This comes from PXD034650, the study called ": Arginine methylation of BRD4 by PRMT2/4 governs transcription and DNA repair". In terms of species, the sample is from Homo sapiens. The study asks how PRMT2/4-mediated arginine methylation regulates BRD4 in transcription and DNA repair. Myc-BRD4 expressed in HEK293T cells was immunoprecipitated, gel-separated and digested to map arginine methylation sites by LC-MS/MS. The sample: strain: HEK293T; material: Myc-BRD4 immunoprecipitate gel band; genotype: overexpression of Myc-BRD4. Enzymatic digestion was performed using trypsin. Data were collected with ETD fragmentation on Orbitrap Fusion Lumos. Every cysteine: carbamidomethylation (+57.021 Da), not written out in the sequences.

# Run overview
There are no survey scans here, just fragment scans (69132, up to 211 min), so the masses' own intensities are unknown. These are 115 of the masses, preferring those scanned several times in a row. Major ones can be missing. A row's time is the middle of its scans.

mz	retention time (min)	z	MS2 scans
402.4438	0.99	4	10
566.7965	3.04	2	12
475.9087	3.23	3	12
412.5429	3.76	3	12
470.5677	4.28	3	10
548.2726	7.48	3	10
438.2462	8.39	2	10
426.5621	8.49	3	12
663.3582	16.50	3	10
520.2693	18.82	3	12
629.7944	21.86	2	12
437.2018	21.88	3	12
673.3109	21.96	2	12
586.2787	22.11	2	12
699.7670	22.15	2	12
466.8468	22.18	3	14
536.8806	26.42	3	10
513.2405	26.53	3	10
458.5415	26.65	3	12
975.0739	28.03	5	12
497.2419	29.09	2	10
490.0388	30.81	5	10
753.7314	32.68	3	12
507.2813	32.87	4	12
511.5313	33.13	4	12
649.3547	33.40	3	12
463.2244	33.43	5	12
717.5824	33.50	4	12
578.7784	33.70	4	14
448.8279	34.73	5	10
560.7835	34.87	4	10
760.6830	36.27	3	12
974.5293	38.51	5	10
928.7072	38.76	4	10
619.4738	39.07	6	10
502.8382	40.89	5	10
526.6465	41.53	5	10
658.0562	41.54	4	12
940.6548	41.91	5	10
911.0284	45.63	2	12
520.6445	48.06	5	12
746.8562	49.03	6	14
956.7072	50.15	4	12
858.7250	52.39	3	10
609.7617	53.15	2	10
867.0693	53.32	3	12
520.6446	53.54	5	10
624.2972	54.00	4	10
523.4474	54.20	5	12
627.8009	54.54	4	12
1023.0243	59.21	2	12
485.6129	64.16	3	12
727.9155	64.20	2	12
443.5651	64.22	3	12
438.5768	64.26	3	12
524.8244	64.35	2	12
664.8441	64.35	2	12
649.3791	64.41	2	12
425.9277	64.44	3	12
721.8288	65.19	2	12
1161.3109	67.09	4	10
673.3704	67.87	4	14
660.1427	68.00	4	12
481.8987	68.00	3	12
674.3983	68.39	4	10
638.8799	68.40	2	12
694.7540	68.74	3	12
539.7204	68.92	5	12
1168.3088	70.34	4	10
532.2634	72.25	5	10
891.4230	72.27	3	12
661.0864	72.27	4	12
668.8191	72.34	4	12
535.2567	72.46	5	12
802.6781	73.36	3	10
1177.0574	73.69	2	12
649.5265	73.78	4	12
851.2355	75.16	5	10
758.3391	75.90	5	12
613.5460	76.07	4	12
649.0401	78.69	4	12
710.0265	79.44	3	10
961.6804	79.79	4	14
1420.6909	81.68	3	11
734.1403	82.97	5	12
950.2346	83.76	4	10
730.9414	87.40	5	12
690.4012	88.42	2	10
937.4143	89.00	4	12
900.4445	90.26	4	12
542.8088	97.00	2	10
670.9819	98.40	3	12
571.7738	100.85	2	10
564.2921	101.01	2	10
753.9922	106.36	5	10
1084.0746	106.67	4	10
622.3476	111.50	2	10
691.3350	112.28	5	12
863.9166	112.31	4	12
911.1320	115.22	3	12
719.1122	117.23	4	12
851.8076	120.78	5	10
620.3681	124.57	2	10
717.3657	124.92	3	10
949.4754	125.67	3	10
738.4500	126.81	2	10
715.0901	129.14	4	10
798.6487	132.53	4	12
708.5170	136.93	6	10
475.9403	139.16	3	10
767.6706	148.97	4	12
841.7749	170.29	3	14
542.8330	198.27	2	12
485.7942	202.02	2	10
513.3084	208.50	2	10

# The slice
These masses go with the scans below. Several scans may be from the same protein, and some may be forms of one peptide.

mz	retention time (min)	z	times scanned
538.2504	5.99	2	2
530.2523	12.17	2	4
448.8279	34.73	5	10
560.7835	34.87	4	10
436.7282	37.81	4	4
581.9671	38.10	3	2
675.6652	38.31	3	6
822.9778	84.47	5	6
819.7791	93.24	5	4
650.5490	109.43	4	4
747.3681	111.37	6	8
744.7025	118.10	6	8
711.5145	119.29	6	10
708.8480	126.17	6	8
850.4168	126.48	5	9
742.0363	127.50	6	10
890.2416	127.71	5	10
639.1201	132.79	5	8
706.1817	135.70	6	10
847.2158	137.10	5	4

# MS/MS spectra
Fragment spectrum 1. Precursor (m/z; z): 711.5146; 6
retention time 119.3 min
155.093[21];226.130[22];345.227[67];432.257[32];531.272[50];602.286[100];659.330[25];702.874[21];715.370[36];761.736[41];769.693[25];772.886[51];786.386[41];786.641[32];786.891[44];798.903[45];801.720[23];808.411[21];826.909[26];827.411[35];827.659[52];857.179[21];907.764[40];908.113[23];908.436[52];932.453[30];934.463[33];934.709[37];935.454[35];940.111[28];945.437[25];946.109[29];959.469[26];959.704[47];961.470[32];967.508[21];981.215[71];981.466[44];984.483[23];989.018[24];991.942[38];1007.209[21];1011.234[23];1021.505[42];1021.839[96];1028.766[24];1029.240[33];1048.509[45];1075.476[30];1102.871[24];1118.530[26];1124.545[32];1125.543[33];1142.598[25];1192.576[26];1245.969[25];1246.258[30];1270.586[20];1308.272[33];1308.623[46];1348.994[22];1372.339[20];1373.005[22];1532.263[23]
Best hit: HAAYAWPFYKPVDVEALGLHDYCDIIKHPM[Oxidation]DM[Oxidation]STIK [90%]
Ions assigned: 155.093 -> c1, 226.130 -> c2, 345.227 -> z3, 432.257 -> z4, 531.272 -> c5, 602.286 -> z10 2+, 659.330 -> c17 3+, 715.370 -> z12 2+, 761.736 -> c20 3+, 772.886 -> z13 2+, 801.720 -> z20 3+, 907.764 -> c23 3+, 946.109 -> c24 3+, 961.470 -> c8, 991.942 -> z16 2+, 1021.505 -> c26 3+, 1021.839 -> c26 3+ isotope, 1075.476 -> z9, 1124.545 -> c9, 1125.543 -> c9 isotope

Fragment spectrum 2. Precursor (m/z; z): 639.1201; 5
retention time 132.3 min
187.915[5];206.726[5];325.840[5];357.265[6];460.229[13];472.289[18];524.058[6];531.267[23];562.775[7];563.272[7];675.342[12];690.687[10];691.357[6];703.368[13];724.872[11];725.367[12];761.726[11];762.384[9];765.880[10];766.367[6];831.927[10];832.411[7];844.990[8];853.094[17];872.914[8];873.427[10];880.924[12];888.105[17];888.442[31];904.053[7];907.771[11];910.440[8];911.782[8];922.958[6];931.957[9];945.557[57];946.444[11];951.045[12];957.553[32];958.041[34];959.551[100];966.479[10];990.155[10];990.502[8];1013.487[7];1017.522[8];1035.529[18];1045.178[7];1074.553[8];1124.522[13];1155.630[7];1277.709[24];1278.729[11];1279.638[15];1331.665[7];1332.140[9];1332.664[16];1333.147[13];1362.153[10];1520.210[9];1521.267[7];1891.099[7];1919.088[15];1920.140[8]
Against scan 1, the neutral mass is about 1072.48 Da lighter. The peaks in common include scan 1's c5, c9, c20 3+ and c23 3+.
Best hit: HAAYAWPFYKPVDVEALGLHDYCDIIK [90%]
Ions assigned: 357.265 -> z3, 460.229 -> c4, 472.289 -> z4, 531.267 -> c5, 562.775 -> c9 2+, 563.272 -> c9 2+ isotope, 675.342 -> c11 2+, 724.872 -> c12 2+, 725.367 -> c12 2+ isotope, 761.726 -> c20 3+, 765.880 -> z13 2+, 831.927 -> c14 2+, 872.914 -> z15 2+, 888.105 -> z22 3+, 888.442 -> z22 3+ isotope, 907.771 -> c23 3+, 911.782 -> z23 3+, 931.957 -> c16 2+, 1013.487 -> z26 3+, 1124.522 -> c9, 1331.665 -> z22 2+

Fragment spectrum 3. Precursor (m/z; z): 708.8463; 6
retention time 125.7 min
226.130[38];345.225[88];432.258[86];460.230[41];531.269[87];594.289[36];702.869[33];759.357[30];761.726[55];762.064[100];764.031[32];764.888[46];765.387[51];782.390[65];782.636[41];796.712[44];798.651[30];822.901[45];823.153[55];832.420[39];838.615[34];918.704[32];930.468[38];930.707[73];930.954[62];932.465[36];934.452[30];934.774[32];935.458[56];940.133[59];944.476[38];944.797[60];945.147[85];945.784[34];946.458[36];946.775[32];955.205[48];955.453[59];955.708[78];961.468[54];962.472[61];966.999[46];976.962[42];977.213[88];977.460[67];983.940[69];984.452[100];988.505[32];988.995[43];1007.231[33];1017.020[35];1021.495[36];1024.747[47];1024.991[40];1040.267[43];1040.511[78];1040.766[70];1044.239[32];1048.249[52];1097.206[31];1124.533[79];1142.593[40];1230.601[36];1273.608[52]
Best hit: HAAYAWPFYKPVDVEALGLHDYCDIIKHPMDM[Oxidation]STIK [50%] / HAAYAWPFYKPVDVEALGLHDYCDIIKHPM[Oxidation]DMSTIK [40%]
Ions assigned, taking the likeliest candidate: 226.130 -> c2, 345.225 -> z3, 432.258 -> z4, 460.230 -> c4, 531.269 -> c5, 594.289 -> z10 2+, 761.726 -> c20 3+, 762.064 -> c20 3+ isotope, 764.888 -> z13 2+, 765.387 -> z13 2+ isotope, 782.390 -> c13 2+, 934.452 -> z24 3+, 961.468 -> c8, 962.472 -> c8 isotope, 983.940 -> z16 2+, 988.505 -> c17 2+, 1017.020 -> c18 2+, 1021.495 -> c26 3+, 1124.533 -> c9

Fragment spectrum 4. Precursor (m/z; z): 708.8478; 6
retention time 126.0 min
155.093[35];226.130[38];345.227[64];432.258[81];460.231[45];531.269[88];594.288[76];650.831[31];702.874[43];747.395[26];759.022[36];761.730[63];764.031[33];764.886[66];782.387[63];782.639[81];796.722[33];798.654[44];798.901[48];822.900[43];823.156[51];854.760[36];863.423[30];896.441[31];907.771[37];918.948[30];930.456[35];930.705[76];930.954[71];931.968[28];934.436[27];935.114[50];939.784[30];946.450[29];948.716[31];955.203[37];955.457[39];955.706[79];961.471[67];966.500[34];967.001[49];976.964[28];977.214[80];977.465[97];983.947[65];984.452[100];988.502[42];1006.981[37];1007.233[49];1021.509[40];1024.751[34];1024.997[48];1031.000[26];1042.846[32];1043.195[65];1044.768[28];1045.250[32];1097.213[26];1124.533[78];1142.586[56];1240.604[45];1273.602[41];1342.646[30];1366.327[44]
Best hit: HAAYAWPFYKPVDVEALGLHDYCDIIKHPMDM[Oxidation]STIK [50%] / HAAYAWPFYKPVDVEALGLHDYCDIIKHPM[Oxidation]DMSTIK [40%]
Ions assigned, taking the likeliest candidate: 155.093 -> c1, 226.130 -> c2, 345.227 -> z3, 432.258 -> z4, 460.231 -> c4, 531.269 -> c5, 594.288 -> z10 2+, 650.831 -> z11 2+, 761.730 -> c20 3+, 764.886 -> z13 2+, 782.387 -> c13 2+, 896.441 -> c15 2+, 907.771 -> c23 3+, 931.968 -> c16 2+, 934.436 -> z24 3+, 961.471 -> c8, 983.947 -> z16 2+, 984.452 -> z16 2+ isotope, 988.502 -> c17 2+, 1021.509 -> c26 3+, 1124.533 -> c9

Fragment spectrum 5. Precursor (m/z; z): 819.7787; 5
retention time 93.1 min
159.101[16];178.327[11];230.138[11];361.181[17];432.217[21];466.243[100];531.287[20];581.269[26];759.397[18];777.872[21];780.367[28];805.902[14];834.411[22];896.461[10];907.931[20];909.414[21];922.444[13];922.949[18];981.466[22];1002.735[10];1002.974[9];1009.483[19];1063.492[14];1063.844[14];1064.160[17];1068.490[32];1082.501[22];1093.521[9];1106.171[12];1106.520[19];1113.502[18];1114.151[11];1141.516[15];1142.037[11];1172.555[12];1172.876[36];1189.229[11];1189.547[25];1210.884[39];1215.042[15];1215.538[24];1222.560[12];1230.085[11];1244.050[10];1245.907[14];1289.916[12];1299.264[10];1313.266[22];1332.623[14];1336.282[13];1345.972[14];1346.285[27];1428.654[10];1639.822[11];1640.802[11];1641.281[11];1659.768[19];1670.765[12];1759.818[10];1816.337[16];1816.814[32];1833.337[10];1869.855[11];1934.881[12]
Best hit: EYRDAQEFGADVRLM[Oxidation]FSNCYKYNPPDHEVVAMAR [99%]
Ions assigned: 159.101 -> z1, 230.138 -> z2, 361.181 -> z3, 432.217 -> z4, 466.243 -> c3, 531.287 -> z5, 581.269 -> c4, 759.397 -> z7, 777.872 -> c13 2+, 780.367 -> c6, 805.902 -> z14 2+, 834.411 -> c14 2+, 896.461 -> z8, 907.931 -> c15 2+, 909.414 -> c7, 981.466 -> c16 2+, 1106.171 -> z28 3+, 1113.502 -> c9, 1141.516 -> z19 2+, 1172.555 -> z30 3+, 1210.884 -> z31 3+, 1215.042 -> z20 2+, 1215.538 -> z20 2+ isotope, 1245.907 -> c31 3+, 1313.266 -> c33 3+

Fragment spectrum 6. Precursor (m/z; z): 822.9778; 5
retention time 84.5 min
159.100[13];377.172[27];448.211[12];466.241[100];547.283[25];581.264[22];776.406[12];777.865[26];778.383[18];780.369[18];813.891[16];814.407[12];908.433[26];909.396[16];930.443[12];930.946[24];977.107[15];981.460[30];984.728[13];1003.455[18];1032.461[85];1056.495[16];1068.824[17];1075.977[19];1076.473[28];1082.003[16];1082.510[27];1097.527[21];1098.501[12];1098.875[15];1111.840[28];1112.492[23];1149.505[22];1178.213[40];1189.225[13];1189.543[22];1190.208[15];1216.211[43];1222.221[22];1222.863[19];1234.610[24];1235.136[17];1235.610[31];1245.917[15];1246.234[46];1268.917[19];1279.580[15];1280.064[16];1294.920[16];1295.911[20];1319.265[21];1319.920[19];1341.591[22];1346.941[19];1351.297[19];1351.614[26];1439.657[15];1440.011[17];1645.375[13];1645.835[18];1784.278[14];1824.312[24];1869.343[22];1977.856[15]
Compared with scan 5, this peptide measures about 16.00 Da heavier. Shared peaks include scan 5's c3, c4, c6, c7, c13 2+, c16 2+, c31 3+ and z1. Moved by the same mass, divided by the ion's charge: scan 5's z3 to 377.172, z4 to 448.211, z5 to 547.283, z14 2+ to 813.891, z19 2+ to 1149.505.
Best hit: EYRDAQEFGADVRLM[Oxidation]FSNCYKYNPPDHEVVAM[Oxidation]AR [90%]
Ions assigned: 159.100 -> z1, 377.172 -> z3, 448.211 -> z4, 466.241 -> c3, 547.283 -> z5, 581.264 -> c4, 777.865 -> c13 2+, 780.369 -> c6, 813.891 -> z14 2+, 909.396 -> c7, 981.460 -> c16 2+, 1032.461 -> z17 2+, 1056.495 -> c8, 1075.977 -> z18 2+, 1076.473 -> z18 2+ isotope, 1082.003 -> c18 2+, 1082.510 -> c18 2+ isotope, 1112.492 -> c9-H, 1149.505 -> z19 2+, 1189.225 -> c29 3+, 1216.211 -> z31 3+, 1222.221 -> c30 3+, 1245.917 -> c31 3+, 1279.580 -> z21 2+, 1294.920 -> c32 3+

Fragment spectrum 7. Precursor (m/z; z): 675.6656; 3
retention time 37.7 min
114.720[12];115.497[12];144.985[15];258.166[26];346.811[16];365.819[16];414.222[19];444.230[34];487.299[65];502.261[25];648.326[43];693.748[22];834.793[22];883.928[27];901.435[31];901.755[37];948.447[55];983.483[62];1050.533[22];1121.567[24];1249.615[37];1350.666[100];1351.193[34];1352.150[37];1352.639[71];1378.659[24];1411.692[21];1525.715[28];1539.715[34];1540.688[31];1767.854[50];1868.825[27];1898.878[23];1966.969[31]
Best hit: LEAREYRDAQEFGADVR [99%]
Ions assigned: 258.166 -> z2, 444.230 -> z4, 487.299 -> c4, 502.261 -> z5+H, 648.326 -> z6, 883.928 -> z15 2+, 948.447 -> z16 2+, 1050.533 -> c8, 1121.567 -> c9, 1249.615 -> c10, 1378.659 -> c11, 1525.715 -> c12, 1539.715 -> z13

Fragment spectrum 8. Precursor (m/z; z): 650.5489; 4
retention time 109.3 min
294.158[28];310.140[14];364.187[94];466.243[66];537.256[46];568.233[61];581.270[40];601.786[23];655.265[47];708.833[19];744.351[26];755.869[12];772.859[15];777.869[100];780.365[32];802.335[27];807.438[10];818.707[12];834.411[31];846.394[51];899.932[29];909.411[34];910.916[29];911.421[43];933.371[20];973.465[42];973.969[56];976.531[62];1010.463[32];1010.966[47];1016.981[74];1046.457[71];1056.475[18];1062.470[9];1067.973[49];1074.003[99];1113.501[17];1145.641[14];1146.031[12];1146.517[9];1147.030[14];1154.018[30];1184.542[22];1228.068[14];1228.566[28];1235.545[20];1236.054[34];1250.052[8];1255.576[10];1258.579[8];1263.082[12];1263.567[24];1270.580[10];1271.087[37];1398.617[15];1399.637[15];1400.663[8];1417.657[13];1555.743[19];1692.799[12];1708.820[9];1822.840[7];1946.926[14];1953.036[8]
Relative to scan 5, the neutral mass is about 1495.69 Da lighter. The peaks in common include scan 5's c3, c4, c6, c7, c9, c13 2+ and c14 2+.
Best hit: EYRDAQEFGADVRLMFSNCYK [99%]
Ions assigned: 294.158 -> z2, 310.140 -> c2, 466.243 -> c3, 568.233 -> z4, 581.270 -> c4, 601.786 -> z9 2+, 655.265 -> z5, 708.833 -> z11 2+, 744.351 -> z12 2+, 772.859 -> z13 2+, 777.869 -> c13 2+, 780.365 -> c6, 802.335 -> z6, 818.707 -> z20 3+, 834.411 -> c14 2+, 846.394 -> z14 2+, 899.932 -> c15 2+, 909.411 -> c7, 910.916 -> z15 2+, 911.421 -> z15 2+ isotope, 933.371 -> z7, 973.465 -> c16 2+, 973.969 -> c16 2+ isotope, 1010.463 -> z17 2+, 1010.966 -> z17 2+ isotope, 1016.981 -> c17 2+, 1046.457 -> z8, 1056.475 -> c8, 1062.470 -> y8, 1067.973 -> z18 2+, 1074.003 -> c18 2+, 1113.501 -> c9, 1146.031 -> z19 2+, 1154.018 -> c19 2+, 1184.542 -> c10, 1235.545 -> c20 2+, 1236.054 -> c20 2+ isotope, 1398.617 -> c12, 1417.657 -> z11+H, 1692.799 -> z14+H

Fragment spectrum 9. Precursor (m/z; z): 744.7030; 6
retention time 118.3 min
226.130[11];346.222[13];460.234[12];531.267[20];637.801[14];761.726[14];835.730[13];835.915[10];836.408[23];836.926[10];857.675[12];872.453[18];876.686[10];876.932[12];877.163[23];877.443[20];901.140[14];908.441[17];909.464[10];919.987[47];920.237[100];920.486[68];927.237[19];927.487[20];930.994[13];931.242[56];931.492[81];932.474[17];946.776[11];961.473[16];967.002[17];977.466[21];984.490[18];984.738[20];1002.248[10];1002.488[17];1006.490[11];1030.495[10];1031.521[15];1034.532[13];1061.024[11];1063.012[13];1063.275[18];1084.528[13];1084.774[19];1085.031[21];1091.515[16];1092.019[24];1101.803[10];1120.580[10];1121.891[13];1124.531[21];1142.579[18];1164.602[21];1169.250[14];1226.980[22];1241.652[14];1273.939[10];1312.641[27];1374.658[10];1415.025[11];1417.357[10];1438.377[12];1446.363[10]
Relative to scan 1, the neutral mass is about 199.13 Da heavier. Shared peaks include scan 1's c2, c5, c8, c9 and c20 3+. Moved by the same mass, divided by the ion's charge: that scan's z13 2+ to 872.453 (z15 2+ here), z16 2+ to 1091.515 (z18 2+ here).
Best hit: HAAYAWPFYKPVDVEALGLHDYCDIIKHPMDM[Oxidation]STIKSK [55%] / HAAYAWPFYKPVDVEALGLHDYCDIIKHPM[Oxidation]DMSTIKSK [35%]
Ions assigned, taking the likeliest candidate: 226.130 -> c2, 346.222 -> z3, 460.234 -> c4, 531.267 -> c5, 637.801 -> z11 2+, 761.726 -> c20 3+, 872.453 -> z15 2+, 909.464 -> z8, 961.473 -> c8, 1091.515 -> z18 2+, 1092.019 -> z18 2+ isotope, 1124.531 -> c9

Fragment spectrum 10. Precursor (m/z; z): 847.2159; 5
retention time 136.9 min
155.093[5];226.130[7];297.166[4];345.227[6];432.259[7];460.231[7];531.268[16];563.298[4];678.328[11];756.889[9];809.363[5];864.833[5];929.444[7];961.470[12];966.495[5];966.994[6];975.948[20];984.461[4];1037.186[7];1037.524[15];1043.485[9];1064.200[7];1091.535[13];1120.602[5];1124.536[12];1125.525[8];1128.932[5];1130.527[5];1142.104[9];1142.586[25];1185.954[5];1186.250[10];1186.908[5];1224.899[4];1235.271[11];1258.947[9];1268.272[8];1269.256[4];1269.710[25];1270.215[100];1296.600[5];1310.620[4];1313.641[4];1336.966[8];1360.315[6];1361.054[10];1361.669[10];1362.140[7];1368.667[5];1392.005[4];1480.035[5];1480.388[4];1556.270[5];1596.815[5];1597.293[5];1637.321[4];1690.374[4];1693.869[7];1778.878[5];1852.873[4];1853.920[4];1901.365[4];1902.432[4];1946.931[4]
Against scan 1, the neutral mass is about 32.00 Da lighter. Recurring here: that scan's c1, c2, c5, c8, c9, z3 and z4. Shifted by that mass, divided by the ion's charge: scan 1's z9 to 1043.485, z13 2+ to 756.889, z16 2+ to 975.948.
Best hit: HAAYAWPFYKPVDVEALGLHDYCDIIKHPMDMSTIK [90%]
Ions assigned: 155.093 -> c1, 226.130 -> c2, 297.166 -> c3, 345.227 -> z3, 432.259 -> z4, 460.231 -> c4, 531.268 -> c5, 563.298 -> z5, 678.328 -> z6, 756.889 -> z13 2+, 809.363 -> z7, 961.470 -> c8, 975.948 -> z16 2+, 1037.186 -> z27 3+, 1037.524 -> z27 3+ isotope, 1043.485 -> z9, 1064.200 -> c27 3+, 1091.535 -> z28 3+, 1124.536 -> c9, 1142.104 -> c20 2+, 1360.315 -> z35 3+

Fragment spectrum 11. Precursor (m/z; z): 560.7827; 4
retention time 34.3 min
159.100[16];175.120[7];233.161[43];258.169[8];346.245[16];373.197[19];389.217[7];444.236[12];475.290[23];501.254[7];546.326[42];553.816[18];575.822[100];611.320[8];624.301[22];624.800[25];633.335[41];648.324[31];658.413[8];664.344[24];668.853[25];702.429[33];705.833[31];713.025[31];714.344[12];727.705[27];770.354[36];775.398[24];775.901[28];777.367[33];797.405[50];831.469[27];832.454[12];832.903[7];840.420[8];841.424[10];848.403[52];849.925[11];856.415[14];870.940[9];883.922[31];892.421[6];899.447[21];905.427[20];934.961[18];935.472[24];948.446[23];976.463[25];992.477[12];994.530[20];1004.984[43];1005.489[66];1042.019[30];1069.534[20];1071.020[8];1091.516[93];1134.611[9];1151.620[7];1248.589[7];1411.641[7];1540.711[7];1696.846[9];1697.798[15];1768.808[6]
Compared with scan 7, this peptide measures about 215.13 Da heavier. Recurring here: that scan's z2, z4, z6, z15 2+ and z16 2+. Shifted by that mass: scan 7's c4 to 702.429 (c6 here).
Best hit: SKLEAREYRDAQEFGADVR [99%]
Ions assigned: 159.100 -> z1, 175.120 -> y1, 233.161 -> c2, 258.169 -> z2, 346.245 -> c3, 373.197 -> z3, 389.217 -> y3, 444.236 -> z4, 475.290 -> c4, 501.254 -> z5, 546.326 -> c5, 575.822 -> c9 2+, 624.301 -> z11 2+, 624.800 -> z11 2+ isotope, 633.335 -> c10 2+, 648.324 -> z6, 664.344 -> y6, 668.853 -> c11 2+, 702.429 -> c6, 705.833 -> z12 2+, 713.025 -> z18 3+, 770.354 -> z13 2+, 777.367 -> z7, 797.405 -> c13 2+, 831.469 -> c7, 848.403 -> z14 2+, 870.940 -> c14 2+, 883.922 -> z15 2+, 899.447 -> c15 2+, 905.427 -> z8, 934.961 -> c16 2+, 948.446 -> z16 2+, 976.463 -> z9, 992.477 -> c17 2+, 994.530 -> c8, 1004.984 -> z17 2+, 1005.489 -> z17 2+ isotope, 1042.019 -> c18 2+, 1540.711 -> z13+H

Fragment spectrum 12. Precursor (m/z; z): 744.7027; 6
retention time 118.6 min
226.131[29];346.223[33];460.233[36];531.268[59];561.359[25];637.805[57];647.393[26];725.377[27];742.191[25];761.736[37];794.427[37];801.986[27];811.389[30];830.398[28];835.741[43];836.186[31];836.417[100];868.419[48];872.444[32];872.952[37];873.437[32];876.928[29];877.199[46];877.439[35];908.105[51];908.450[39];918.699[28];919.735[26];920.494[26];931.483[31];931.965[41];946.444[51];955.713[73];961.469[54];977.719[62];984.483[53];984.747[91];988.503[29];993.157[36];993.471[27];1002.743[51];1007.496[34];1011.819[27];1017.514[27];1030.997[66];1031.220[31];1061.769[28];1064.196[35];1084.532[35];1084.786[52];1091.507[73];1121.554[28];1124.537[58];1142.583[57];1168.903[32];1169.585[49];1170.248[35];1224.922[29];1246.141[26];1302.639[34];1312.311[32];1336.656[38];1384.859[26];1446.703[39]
Against scan 1, the neutral mass is about 199.13 Da heavier. The peaks in common include that scan's c2, c5, c8, c9 and c20 3+. Shifted by that mass, divided by the ion's charge: that scan's z13 2+ to 872.444 (z15 2+ here), z16 2+ to 1091.507 (z18 2+ here).
Best hit: HAAYAWPFYKPVDVEALGLHDYCDIIKHPMDM[Oxidation]STIKSK [70%] / HAAYAWPFYKPVDVEALGLHDYCDIIKHPM[Oxidation]DMSTIKSK [20%]
Ions assigned, taking the likeliest candidate: 226.131 -> c2, 346.223 -> z3, 460.233 -> c4, 531.268 -> c5, 561.359 -> z5+H, 637.805 -> z11 2+, 647.393 -> z6, 761.736 -> c20 3+, 794.427 -> z7, 811.389 -> z20 3+, 830.398 -> z21 3+, 872.444 -> z15 2+, 872.952 -> z15 2+ isotope, 931.965 -> c16 2+, 961.469 -> c8, 988.503 -> c17 2+, 1064.196 -> c27 3+, 1091.507 -> z18 2+, 1124.537 -> c9

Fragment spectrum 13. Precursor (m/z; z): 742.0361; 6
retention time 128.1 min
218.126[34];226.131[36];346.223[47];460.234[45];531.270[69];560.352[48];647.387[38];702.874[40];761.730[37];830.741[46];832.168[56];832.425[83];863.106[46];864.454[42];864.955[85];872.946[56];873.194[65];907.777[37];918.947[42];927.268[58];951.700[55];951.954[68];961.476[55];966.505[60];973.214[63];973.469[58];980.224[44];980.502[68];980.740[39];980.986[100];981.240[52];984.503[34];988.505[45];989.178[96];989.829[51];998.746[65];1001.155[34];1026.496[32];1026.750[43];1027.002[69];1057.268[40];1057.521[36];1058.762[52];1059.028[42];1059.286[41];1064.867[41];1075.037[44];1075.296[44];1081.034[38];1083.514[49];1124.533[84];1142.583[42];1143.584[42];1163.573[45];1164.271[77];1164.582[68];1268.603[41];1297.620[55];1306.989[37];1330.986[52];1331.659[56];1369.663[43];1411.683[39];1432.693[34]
Against scan 10, the neutral mass is about 215.13 Da heavier. Shared peaks include that scan's c2, c4, c5, c8 and c9. Moved by the same mass, divided by the ion's charge: that scan's z3 to 560.352 (z5 here), z4 to 647.387 (z6 here), z13 2+ to 864.454 (z15 2+ here), z16 2+ to 1083.514 (z18 2+ here).
Best hit: HAAYAWPFYKPVDVEALGLHDYCDIIKHPMDMSTIKSK [90%]
Ions assigned: 218.126 -> z2, 226.131 -> c2, 346.223 -> z3, 460.234 -> c4, 531.270 -> c5, 560.352 -> z5, 647.387 -> z6, 761.730 -> c20 3+, 864.454 -> z15 2+, 864.955 -> z15 2+ isotope, 907.777 -> c23 3+, 961.476 -> c8, 988.505 -> c17 2+, 1083.514 -> z18 2+, 1124.533 -> c9

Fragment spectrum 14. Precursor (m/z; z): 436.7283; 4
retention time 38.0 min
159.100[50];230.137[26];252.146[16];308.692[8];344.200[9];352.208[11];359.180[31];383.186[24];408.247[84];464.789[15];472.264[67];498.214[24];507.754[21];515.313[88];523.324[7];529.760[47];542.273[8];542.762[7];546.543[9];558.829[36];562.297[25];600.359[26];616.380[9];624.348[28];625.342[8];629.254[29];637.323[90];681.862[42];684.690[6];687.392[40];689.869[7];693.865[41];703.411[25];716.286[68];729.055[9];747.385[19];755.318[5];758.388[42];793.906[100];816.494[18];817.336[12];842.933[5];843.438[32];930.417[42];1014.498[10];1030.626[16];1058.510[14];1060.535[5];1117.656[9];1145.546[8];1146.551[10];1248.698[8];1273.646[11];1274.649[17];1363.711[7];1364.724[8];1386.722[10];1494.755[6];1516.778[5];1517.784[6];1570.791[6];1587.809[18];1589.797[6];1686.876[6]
Best hit: HPMDMSTIKSKLEAR [99%]
Ions assigned: 159.100 -> z1, 230.137 -> z2, 252.146 -> c2, 344.200 -> z6 2+, 359.180 -> z3, 383.186 -> c3, 408.247 -> z7 2+, 464.789 -> z8 2+, 472.264 -> z4, 498.214 -> c4, 515.313 -> z9 2+, 529.760 -> c9 2+, 558.829 -> z10 2+, 600.359 -> z5, 616.380 -> y5, 624.348 -> z11 2+, 629.254 -> c5, 637.323 -> c11 2+, 681.862 -> z12 2+, 687.392 -> z6, 693.865 -> c12 2+, 703.411 -> y6, 716.286 -> c6, 747.385 -> z13 2+, 758.388 -> c13 2+, 793.906 -> c14 2+, 816.494 -> z7+H, 817.336 -> c7, 930.417 -> c8, 1030.626 -> z9+H, 1058.510 -> c9, 1117.656 -> z10+H, 1145.546 -> c10, 1146.551 -> c10 isotope, 1248.698 -> z11+H, 1273.646 -> c11, 1386.722 -> c12

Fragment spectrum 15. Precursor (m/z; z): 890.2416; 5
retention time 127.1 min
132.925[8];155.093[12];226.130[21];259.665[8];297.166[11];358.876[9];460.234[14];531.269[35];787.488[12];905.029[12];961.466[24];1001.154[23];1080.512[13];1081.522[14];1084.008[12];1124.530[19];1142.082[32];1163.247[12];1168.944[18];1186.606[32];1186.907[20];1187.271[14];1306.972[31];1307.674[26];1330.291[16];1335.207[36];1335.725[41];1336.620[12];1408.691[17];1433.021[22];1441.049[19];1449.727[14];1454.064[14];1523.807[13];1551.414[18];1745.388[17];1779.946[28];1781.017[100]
The same neutral mass as scan 13, in a different charge state. The peaks in common include that scan's c2, c4, c5, c8 and c9.
Best hit: HAAYAWPFYKPVDVEALGLHDYCDIIKHPMDMSTIKSK [60%]
Ions assigned: 155.093 -> c1, 226.130 -> c2, 297.166 -> c3, 460.234 -> c4, 531.269 -> c5, 961.466 -> c8, 1124.530 -> c9, 1142.082 -> c20 2+, 1163.247 -> z30 3+

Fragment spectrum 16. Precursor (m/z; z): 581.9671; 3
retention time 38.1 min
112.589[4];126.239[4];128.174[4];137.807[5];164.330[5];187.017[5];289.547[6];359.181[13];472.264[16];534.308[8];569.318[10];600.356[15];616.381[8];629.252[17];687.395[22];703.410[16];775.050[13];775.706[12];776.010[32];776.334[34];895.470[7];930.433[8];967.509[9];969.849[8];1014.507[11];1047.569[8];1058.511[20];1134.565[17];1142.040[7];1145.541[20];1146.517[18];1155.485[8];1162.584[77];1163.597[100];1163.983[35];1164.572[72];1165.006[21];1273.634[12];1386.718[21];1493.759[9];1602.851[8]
Same neutral mass as scan 14, in a different charge state and at about the same time. The peaks in common include scan 14's c9, c10, c11, c12, z3, z4, z5 and z6.
Best hit: HPMDMSTIKSKLEAR [99%]
Ions assigned: 359.181 -> z3, 472.264 -> z4, 600.356 -> z5, 616.381 -> y5, 629.252 -> c5, 687.395 -> z6, 703.410 -> y6, 930.433 -> c8, 1058.511 -> c9, 1145.541 -> c10, 1273.634 -> c11, 1386.718 -> c12, 1493.759 -> z13

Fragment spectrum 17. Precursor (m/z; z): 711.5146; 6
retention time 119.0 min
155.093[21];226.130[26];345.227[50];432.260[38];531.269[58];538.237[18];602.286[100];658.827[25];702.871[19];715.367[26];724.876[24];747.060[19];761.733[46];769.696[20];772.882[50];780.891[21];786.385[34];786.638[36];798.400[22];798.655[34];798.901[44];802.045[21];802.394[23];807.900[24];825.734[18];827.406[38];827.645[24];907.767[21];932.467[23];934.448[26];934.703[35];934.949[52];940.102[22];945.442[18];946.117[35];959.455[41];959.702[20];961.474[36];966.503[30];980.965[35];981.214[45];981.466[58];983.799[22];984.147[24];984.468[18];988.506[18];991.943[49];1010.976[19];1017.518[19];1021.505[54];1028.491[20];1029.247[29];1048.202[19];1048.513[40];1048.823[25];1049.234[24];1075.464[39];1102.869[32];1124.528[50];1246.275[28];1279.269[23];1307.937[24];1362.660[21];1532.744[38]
The same precursor as scan 1 and at about the same time. Shared peaks include that scan's c26 3+, z3, z4, z9, z10 2+, z12 2+, z13 2+ and z16 2+.
Best hit: HAAYAWPFYKPVDVEALGLHDYCDIIKHPM[Oxidation]DM[Oxidation]STIK [90%]
Ions assigned: 155.093 -> c1, 226.130 -> c2, 345.227 -> z3, 432.260 -> z4, 531.269 -> c5, 538.237 -> z9 2+, 602.286 -> z10 2+, 658.827 -> z11 2+, 715.367 -> z12 2+, 724.876 -> c12 2+, 761.733 -> c20 3+, 772.882 -> z13 2+, 907.767 -> c23 3+, 946.117 -> c24 3+, 961.474 -> c8, 983.799 -> c25 3+, 988.506 -> c17 2+, 991.943 -> z16 2+, 1021.505 -> c26 3+, 1075.464 -> z9, 1124.528 -> c9

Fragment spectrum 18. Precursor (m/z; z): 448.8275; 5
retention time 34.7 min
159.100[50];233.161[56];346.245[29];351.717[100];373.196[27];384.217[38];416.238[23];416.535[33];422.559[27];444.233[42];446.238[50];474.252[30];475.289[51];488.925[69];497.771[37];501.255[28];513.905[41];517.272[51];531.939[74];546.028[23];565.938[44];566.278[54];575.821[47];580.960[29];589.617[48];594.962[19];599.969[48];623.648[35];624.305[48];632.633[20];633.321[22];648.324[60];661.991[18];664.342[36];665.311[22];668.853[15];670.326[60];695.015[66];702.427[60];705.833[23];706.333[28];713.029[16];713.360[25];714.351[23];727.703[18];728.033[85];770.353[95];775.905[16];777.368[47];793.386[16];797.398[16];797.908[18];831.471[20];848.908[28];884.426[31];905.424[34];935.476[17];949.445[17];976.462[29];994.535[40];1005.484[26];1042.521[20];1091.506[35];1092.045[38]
The same neutral mass as scan 11, in a different charge state and at about the same time. Recurring here: that scan's z6, z7, z8, z9, z11 2+, z12 2+, z13 2+ and z18 3+.
Best hit: SKLEAREYRDAQEFGADVR [99%]
Ions assigned: 159.100 -> z1, 233.161 -> c2, 346.245 -> c3, 351.717 -> c6 2+, 373.196 -> z3, 384.217 -> c9 3+, 416.238 -> c7 2+, 416.535 -> z11 3+, 422.559 -> c10 3+, 444.233 -> z4, 446.238 -> c11 3+, 475.289 -> c4, 488.925 -> c12 3+, 497.771 -> c8 2+, 501.255 -> z5, 513.905 -> z13 3+, 517.272 -> y5, 531.939 -> c13 3+, 565.938 -> z14 3+, 575.821 -> c9 2+, 580.960 -> c14 3+, 589.617 -> z15 3+, 599.969 -> c15 3+, 623.648 -> c16 3+, 624.305 -> z11 2+, 632.633 -> z16 3+, 648.324 -> z6, 661.991 -> c17 3+, 664.342 -> y6, 668.853 -> c11 2+, 670.326 -> z17 3+, 695.015 -> c18 3+, 702.427 -> c6, 705.833 -> z12 2+, 706.333 -> z12 2+ isotope, 713.029 -> z18 3+, 713.360 -> z18 3+ isotope, 770.353 -> z13 2+, 777.368 -> z7, 793.386 -> y7, 797.398 -> c13 2+, 831.471 -> c7, 905.424 -> z8, 976.462 -> z9, 994.535 -> c8

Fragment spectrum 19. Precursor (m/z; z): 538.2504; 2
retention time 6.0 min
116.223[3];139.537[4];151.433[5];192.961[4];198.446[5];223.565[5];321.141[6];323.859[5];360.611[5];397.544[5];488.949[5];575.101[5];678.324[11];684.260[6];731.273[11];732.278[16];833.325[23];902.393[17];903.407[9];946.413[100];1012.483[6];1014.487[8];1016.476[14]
Best hit: HPM[Oxidation]DMSTIK [95%]
Ions assigned: 678.324 -> z6, 731.273 -> c6-H, 732.278 -> c6, 833.325 -> c7, 946.413 -> c8

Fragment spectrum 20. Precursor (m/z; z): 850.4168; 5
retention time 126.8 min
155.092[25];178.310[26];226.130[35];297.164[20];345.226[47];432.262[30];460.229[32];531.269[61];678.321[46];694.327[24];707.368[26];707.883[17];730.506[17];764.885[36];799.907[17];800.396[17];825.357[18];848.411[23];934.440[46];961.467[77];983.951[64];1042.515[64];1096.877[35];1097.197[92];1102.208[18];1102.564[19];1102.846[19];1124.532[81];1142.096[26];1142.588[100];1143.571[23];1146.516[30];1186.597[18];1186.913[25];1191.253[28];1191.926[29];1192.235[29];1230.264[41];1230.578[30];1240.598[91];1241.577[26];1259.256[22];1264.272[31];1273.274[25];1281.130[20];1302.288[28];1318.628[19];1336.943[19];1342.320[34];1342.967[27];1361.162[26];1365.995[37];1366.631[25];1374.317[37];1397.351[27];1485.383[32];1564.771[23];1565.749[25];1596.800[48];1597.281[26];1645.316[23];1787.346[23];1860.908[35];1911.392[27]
Best hit: HAAYAWPFYKPVDVEALGLHDYCDIIKHPM[Oxidation]DMSTIK [50%] / HAAYAWPFYKPVDVEALGLHDYCDIIKHPMDM[Oxidation]STIK [40%]
Ions assigned, taking the likeliest candidate: 155.092 -> c1, 226.130 -> c2, 297.164 -> c3, 345.226 -> z3, 432.262 -> z4, 460.229 -> c4, 531.269 -> c5, 678.321 -> z6, 707.368 -> z12 2+, 764.885 -> z13 2+, 825.357 -> z7, 934.440 -> z24 3+, 961.467 -> c8, 983.951 -> z16 2+, 1042.515 -> z27 3+, 1096.877 -> z28 3+, 1124.532 -> c9, 1142.096 -> c20 2+, 1191.253 -> c30 3+, 1273.274 -> c32 3+, 1281.130 -> c22 2+, 1302.288 -> c33 3+, 1361.162 -> c23 2+

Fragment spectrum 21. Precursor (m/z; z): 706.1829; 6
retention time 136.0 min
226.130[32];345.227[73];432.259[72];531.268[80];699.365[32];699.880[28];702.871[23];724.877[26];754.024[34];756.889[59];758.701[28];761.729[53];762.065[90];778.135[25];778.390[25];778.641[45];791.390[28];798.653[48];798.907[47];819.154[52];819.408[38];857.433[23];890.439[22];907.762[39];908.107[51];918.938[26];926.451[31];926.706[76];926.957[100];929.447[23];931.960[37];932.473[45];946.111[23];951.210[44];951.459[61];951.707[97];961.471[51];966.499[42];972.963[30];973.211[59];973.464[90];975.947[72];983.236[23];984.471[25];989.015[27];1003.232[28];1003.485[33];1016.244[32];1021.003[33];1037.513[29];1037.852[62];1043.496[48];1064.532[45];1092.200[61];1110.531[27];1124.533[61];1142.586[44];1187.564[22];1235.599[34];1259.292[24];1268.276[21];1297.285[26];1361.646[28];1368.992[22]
The same neutral mass as scan 10, in a different charge state. Shared peaks include scan 10's c2, c5, c8, c9, z3, z4, z13 2+ and z16 2+.
Best hit: HAAYAWPFYKPVDVEALGLHDYCDIIKHPMDMSTIK [90%]
Ions assigned: 226.130 -> c2, 345.227 -> z3, 432.259 -> z4, 531.268 -> c5, 699.365 -> z12 2+, 724.877 -> c12 2+, 756.889 -> z13 2+, 761.729 -> c20 3+, 762.065 -> c20 3+ isotope, 907.762 -> c23 3+, 931.960 -> c16 2+, 946.111 -> c24 3+, 961.471 -> c8, 975.947 -> z16 2+, 1124.533 -> c9

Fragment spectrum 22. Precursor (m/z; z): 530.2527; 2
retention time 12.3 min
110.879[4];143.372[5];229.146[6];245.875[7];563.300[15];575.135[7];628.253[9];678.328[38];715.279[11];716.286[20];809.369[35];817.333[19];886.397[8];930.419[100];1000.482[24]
Compared with scan 19, the neutral mass is about 16.00 Da lighter. Shared peaks include scan 19's z6. Shifted by that mass: that scan's c6 to 716.286, c7 to 817.333, c8 to 930.419.
Best hit: HPMDMSTIK [99%]
Ions assigned: 563.300 -> z5, 678.328 -> z6, 715.279 -> c6-H, 716.286 -> c6, 809.369 -> z7, 817.333 -> c7, 930.419 -> c8

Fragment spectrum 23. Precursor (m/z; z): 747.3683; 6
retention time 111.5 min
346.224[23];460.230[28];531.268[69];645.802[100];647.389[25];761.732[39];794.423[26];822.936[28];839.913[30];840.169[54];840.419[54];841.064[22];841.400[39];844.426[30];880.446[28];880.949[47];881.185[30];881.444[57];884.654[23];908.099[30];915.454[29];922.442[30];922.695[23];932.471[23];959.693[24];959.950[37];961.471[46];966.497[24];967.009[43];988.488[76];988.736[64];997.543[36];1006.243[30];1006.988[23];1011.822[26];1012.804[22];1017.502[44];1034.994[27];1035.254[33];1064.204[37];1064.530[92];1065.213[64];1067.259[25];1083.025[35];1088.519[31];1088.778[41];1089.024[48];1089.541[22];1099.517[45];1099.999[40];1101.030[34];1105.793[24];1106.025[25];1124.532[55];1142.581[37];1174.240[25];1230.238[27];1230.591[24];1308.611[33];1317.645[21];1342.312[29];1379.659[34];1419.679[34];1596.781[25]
Against scan 13, the neutral mass is about 31.99 Da heavier. Recurring here: that scan's c4, c5, c8, c9, c20 3+, z3 and z6. Moved by the same mass, divided by the ion's charge: scan 13's z15 2+ to 880.446, z18 2+ to 1099.517.
Best hit: HAAYAWPFYKPVDVEALGLHDYCDIIKHPM[Oxidation]DM[Oxidation]STIKSK [90%]
Ions assigned: 346.224 -> z3, 460.230 -> c4, 531.268 -> c5, 645.802 -> z11 2+, 647.389 -> z6, 761.732 -> c20 3+, 794.423 -> z7, 822.936 -> z14 2+, 880.446 -> z15 2+, 880.949 -> z15 2+ isotope, 881.444 -> z15 2+ 2nd isotope, 961.471 -> c8, 1064.204 -> c27 3+, 1064.530 -> c27 3+ isotope, 1099.517 -> z18 2+, 1124.532 -> c9

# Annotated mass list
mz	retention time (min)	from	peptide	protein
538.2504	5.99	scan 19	HPM[Oxidation]DMSTIK	BRD4
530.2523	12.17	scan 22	HPMDMSTIK	BRD4
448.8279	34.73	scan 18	SKLEAREYRDAQEFGADVR	BRD4
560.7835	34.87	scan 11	SKLEAREYRDAQEFGADVR	BRD4
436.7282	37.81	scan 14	HPMDMSTIKSKLEAR	BRD4
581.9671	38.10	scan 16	HPMDMSTIKSKLEAR	BRD4
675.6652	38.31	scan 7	LEAREYRDAQEFGADVR	BRD4
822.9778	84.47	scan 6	EYRDAQEFGADVRLM[Oxidation]FSNCYKYNPPDHEVVAM[Oxidation]AR	BRD4
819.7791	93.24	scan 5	EYRDAQEFGADVRLM[Oxidation]FSNCYKYNPPDHEVVAMAR	BRD4
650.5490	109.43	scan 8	EYRDAQEFGADVRLMFSNCYK	BRD4
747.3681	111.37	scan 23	HAAYAWPFYKPVDVEALGLHDYCDIIKHPM[Oxidation]DM[Oxidation]STIKSK	BRD4
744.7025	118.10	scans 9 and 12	HAAYAWPFYKPVDVEALGLHDYCDIIKHPMDM[Oxidation]STIKSK (site uncertain)	BRD4
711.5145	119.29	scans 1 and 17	HAAYAWPFYKPVDVEALGLHDYCDIIKHPM[Oxidation]DM[Oxidation]STIK	BRD4
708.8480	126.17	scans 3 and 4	HAAYAWPFYKPVDVEALGLHDYCDIIKHPMDM[Oxidation]STIK (site uncertain)	BRD4
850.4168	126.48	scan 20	HAAYAWPFYKPVDVEALGLHDYCDIIKHPM[Oxidation]DMSTIK (site uncertain)	BRD4
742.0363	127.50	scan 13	HAAYAWPFYKPVDVEALGLHDYCDIIKHPMDMSTIKSK	BRD4
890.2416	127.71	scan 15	HAAYAWPFYKPVDVEALGLHDYCDIIKHPMDMSTIKSK (uncertain)	BRD4, if the peptide is right
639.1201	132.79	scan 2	HAAYAWPFYKPVDVEALGLHDYCDIIK	BRD4
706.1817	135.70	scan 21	HAAYAWPFYKPVDVEALGLHDYCDIIKHPMDMSTIK	BRD4
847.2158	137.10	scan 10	HAAYAWPFYKPVDVEALGLHDYCDIIKHPMDMSTIK	BRD4

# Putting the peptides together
- Scans 1, 2, 3, 4, 5, 6, 7, 8, 9, 10, 11, 12, 13, 14, 16, 17, 18, 19, 20, 21, 22 and 23: 9 peptides of Bromodomain-containing protein 4 (BRD4, O60885). These scans cover residues 369-444 of its 1362 residues. Scan 15 may belong here too.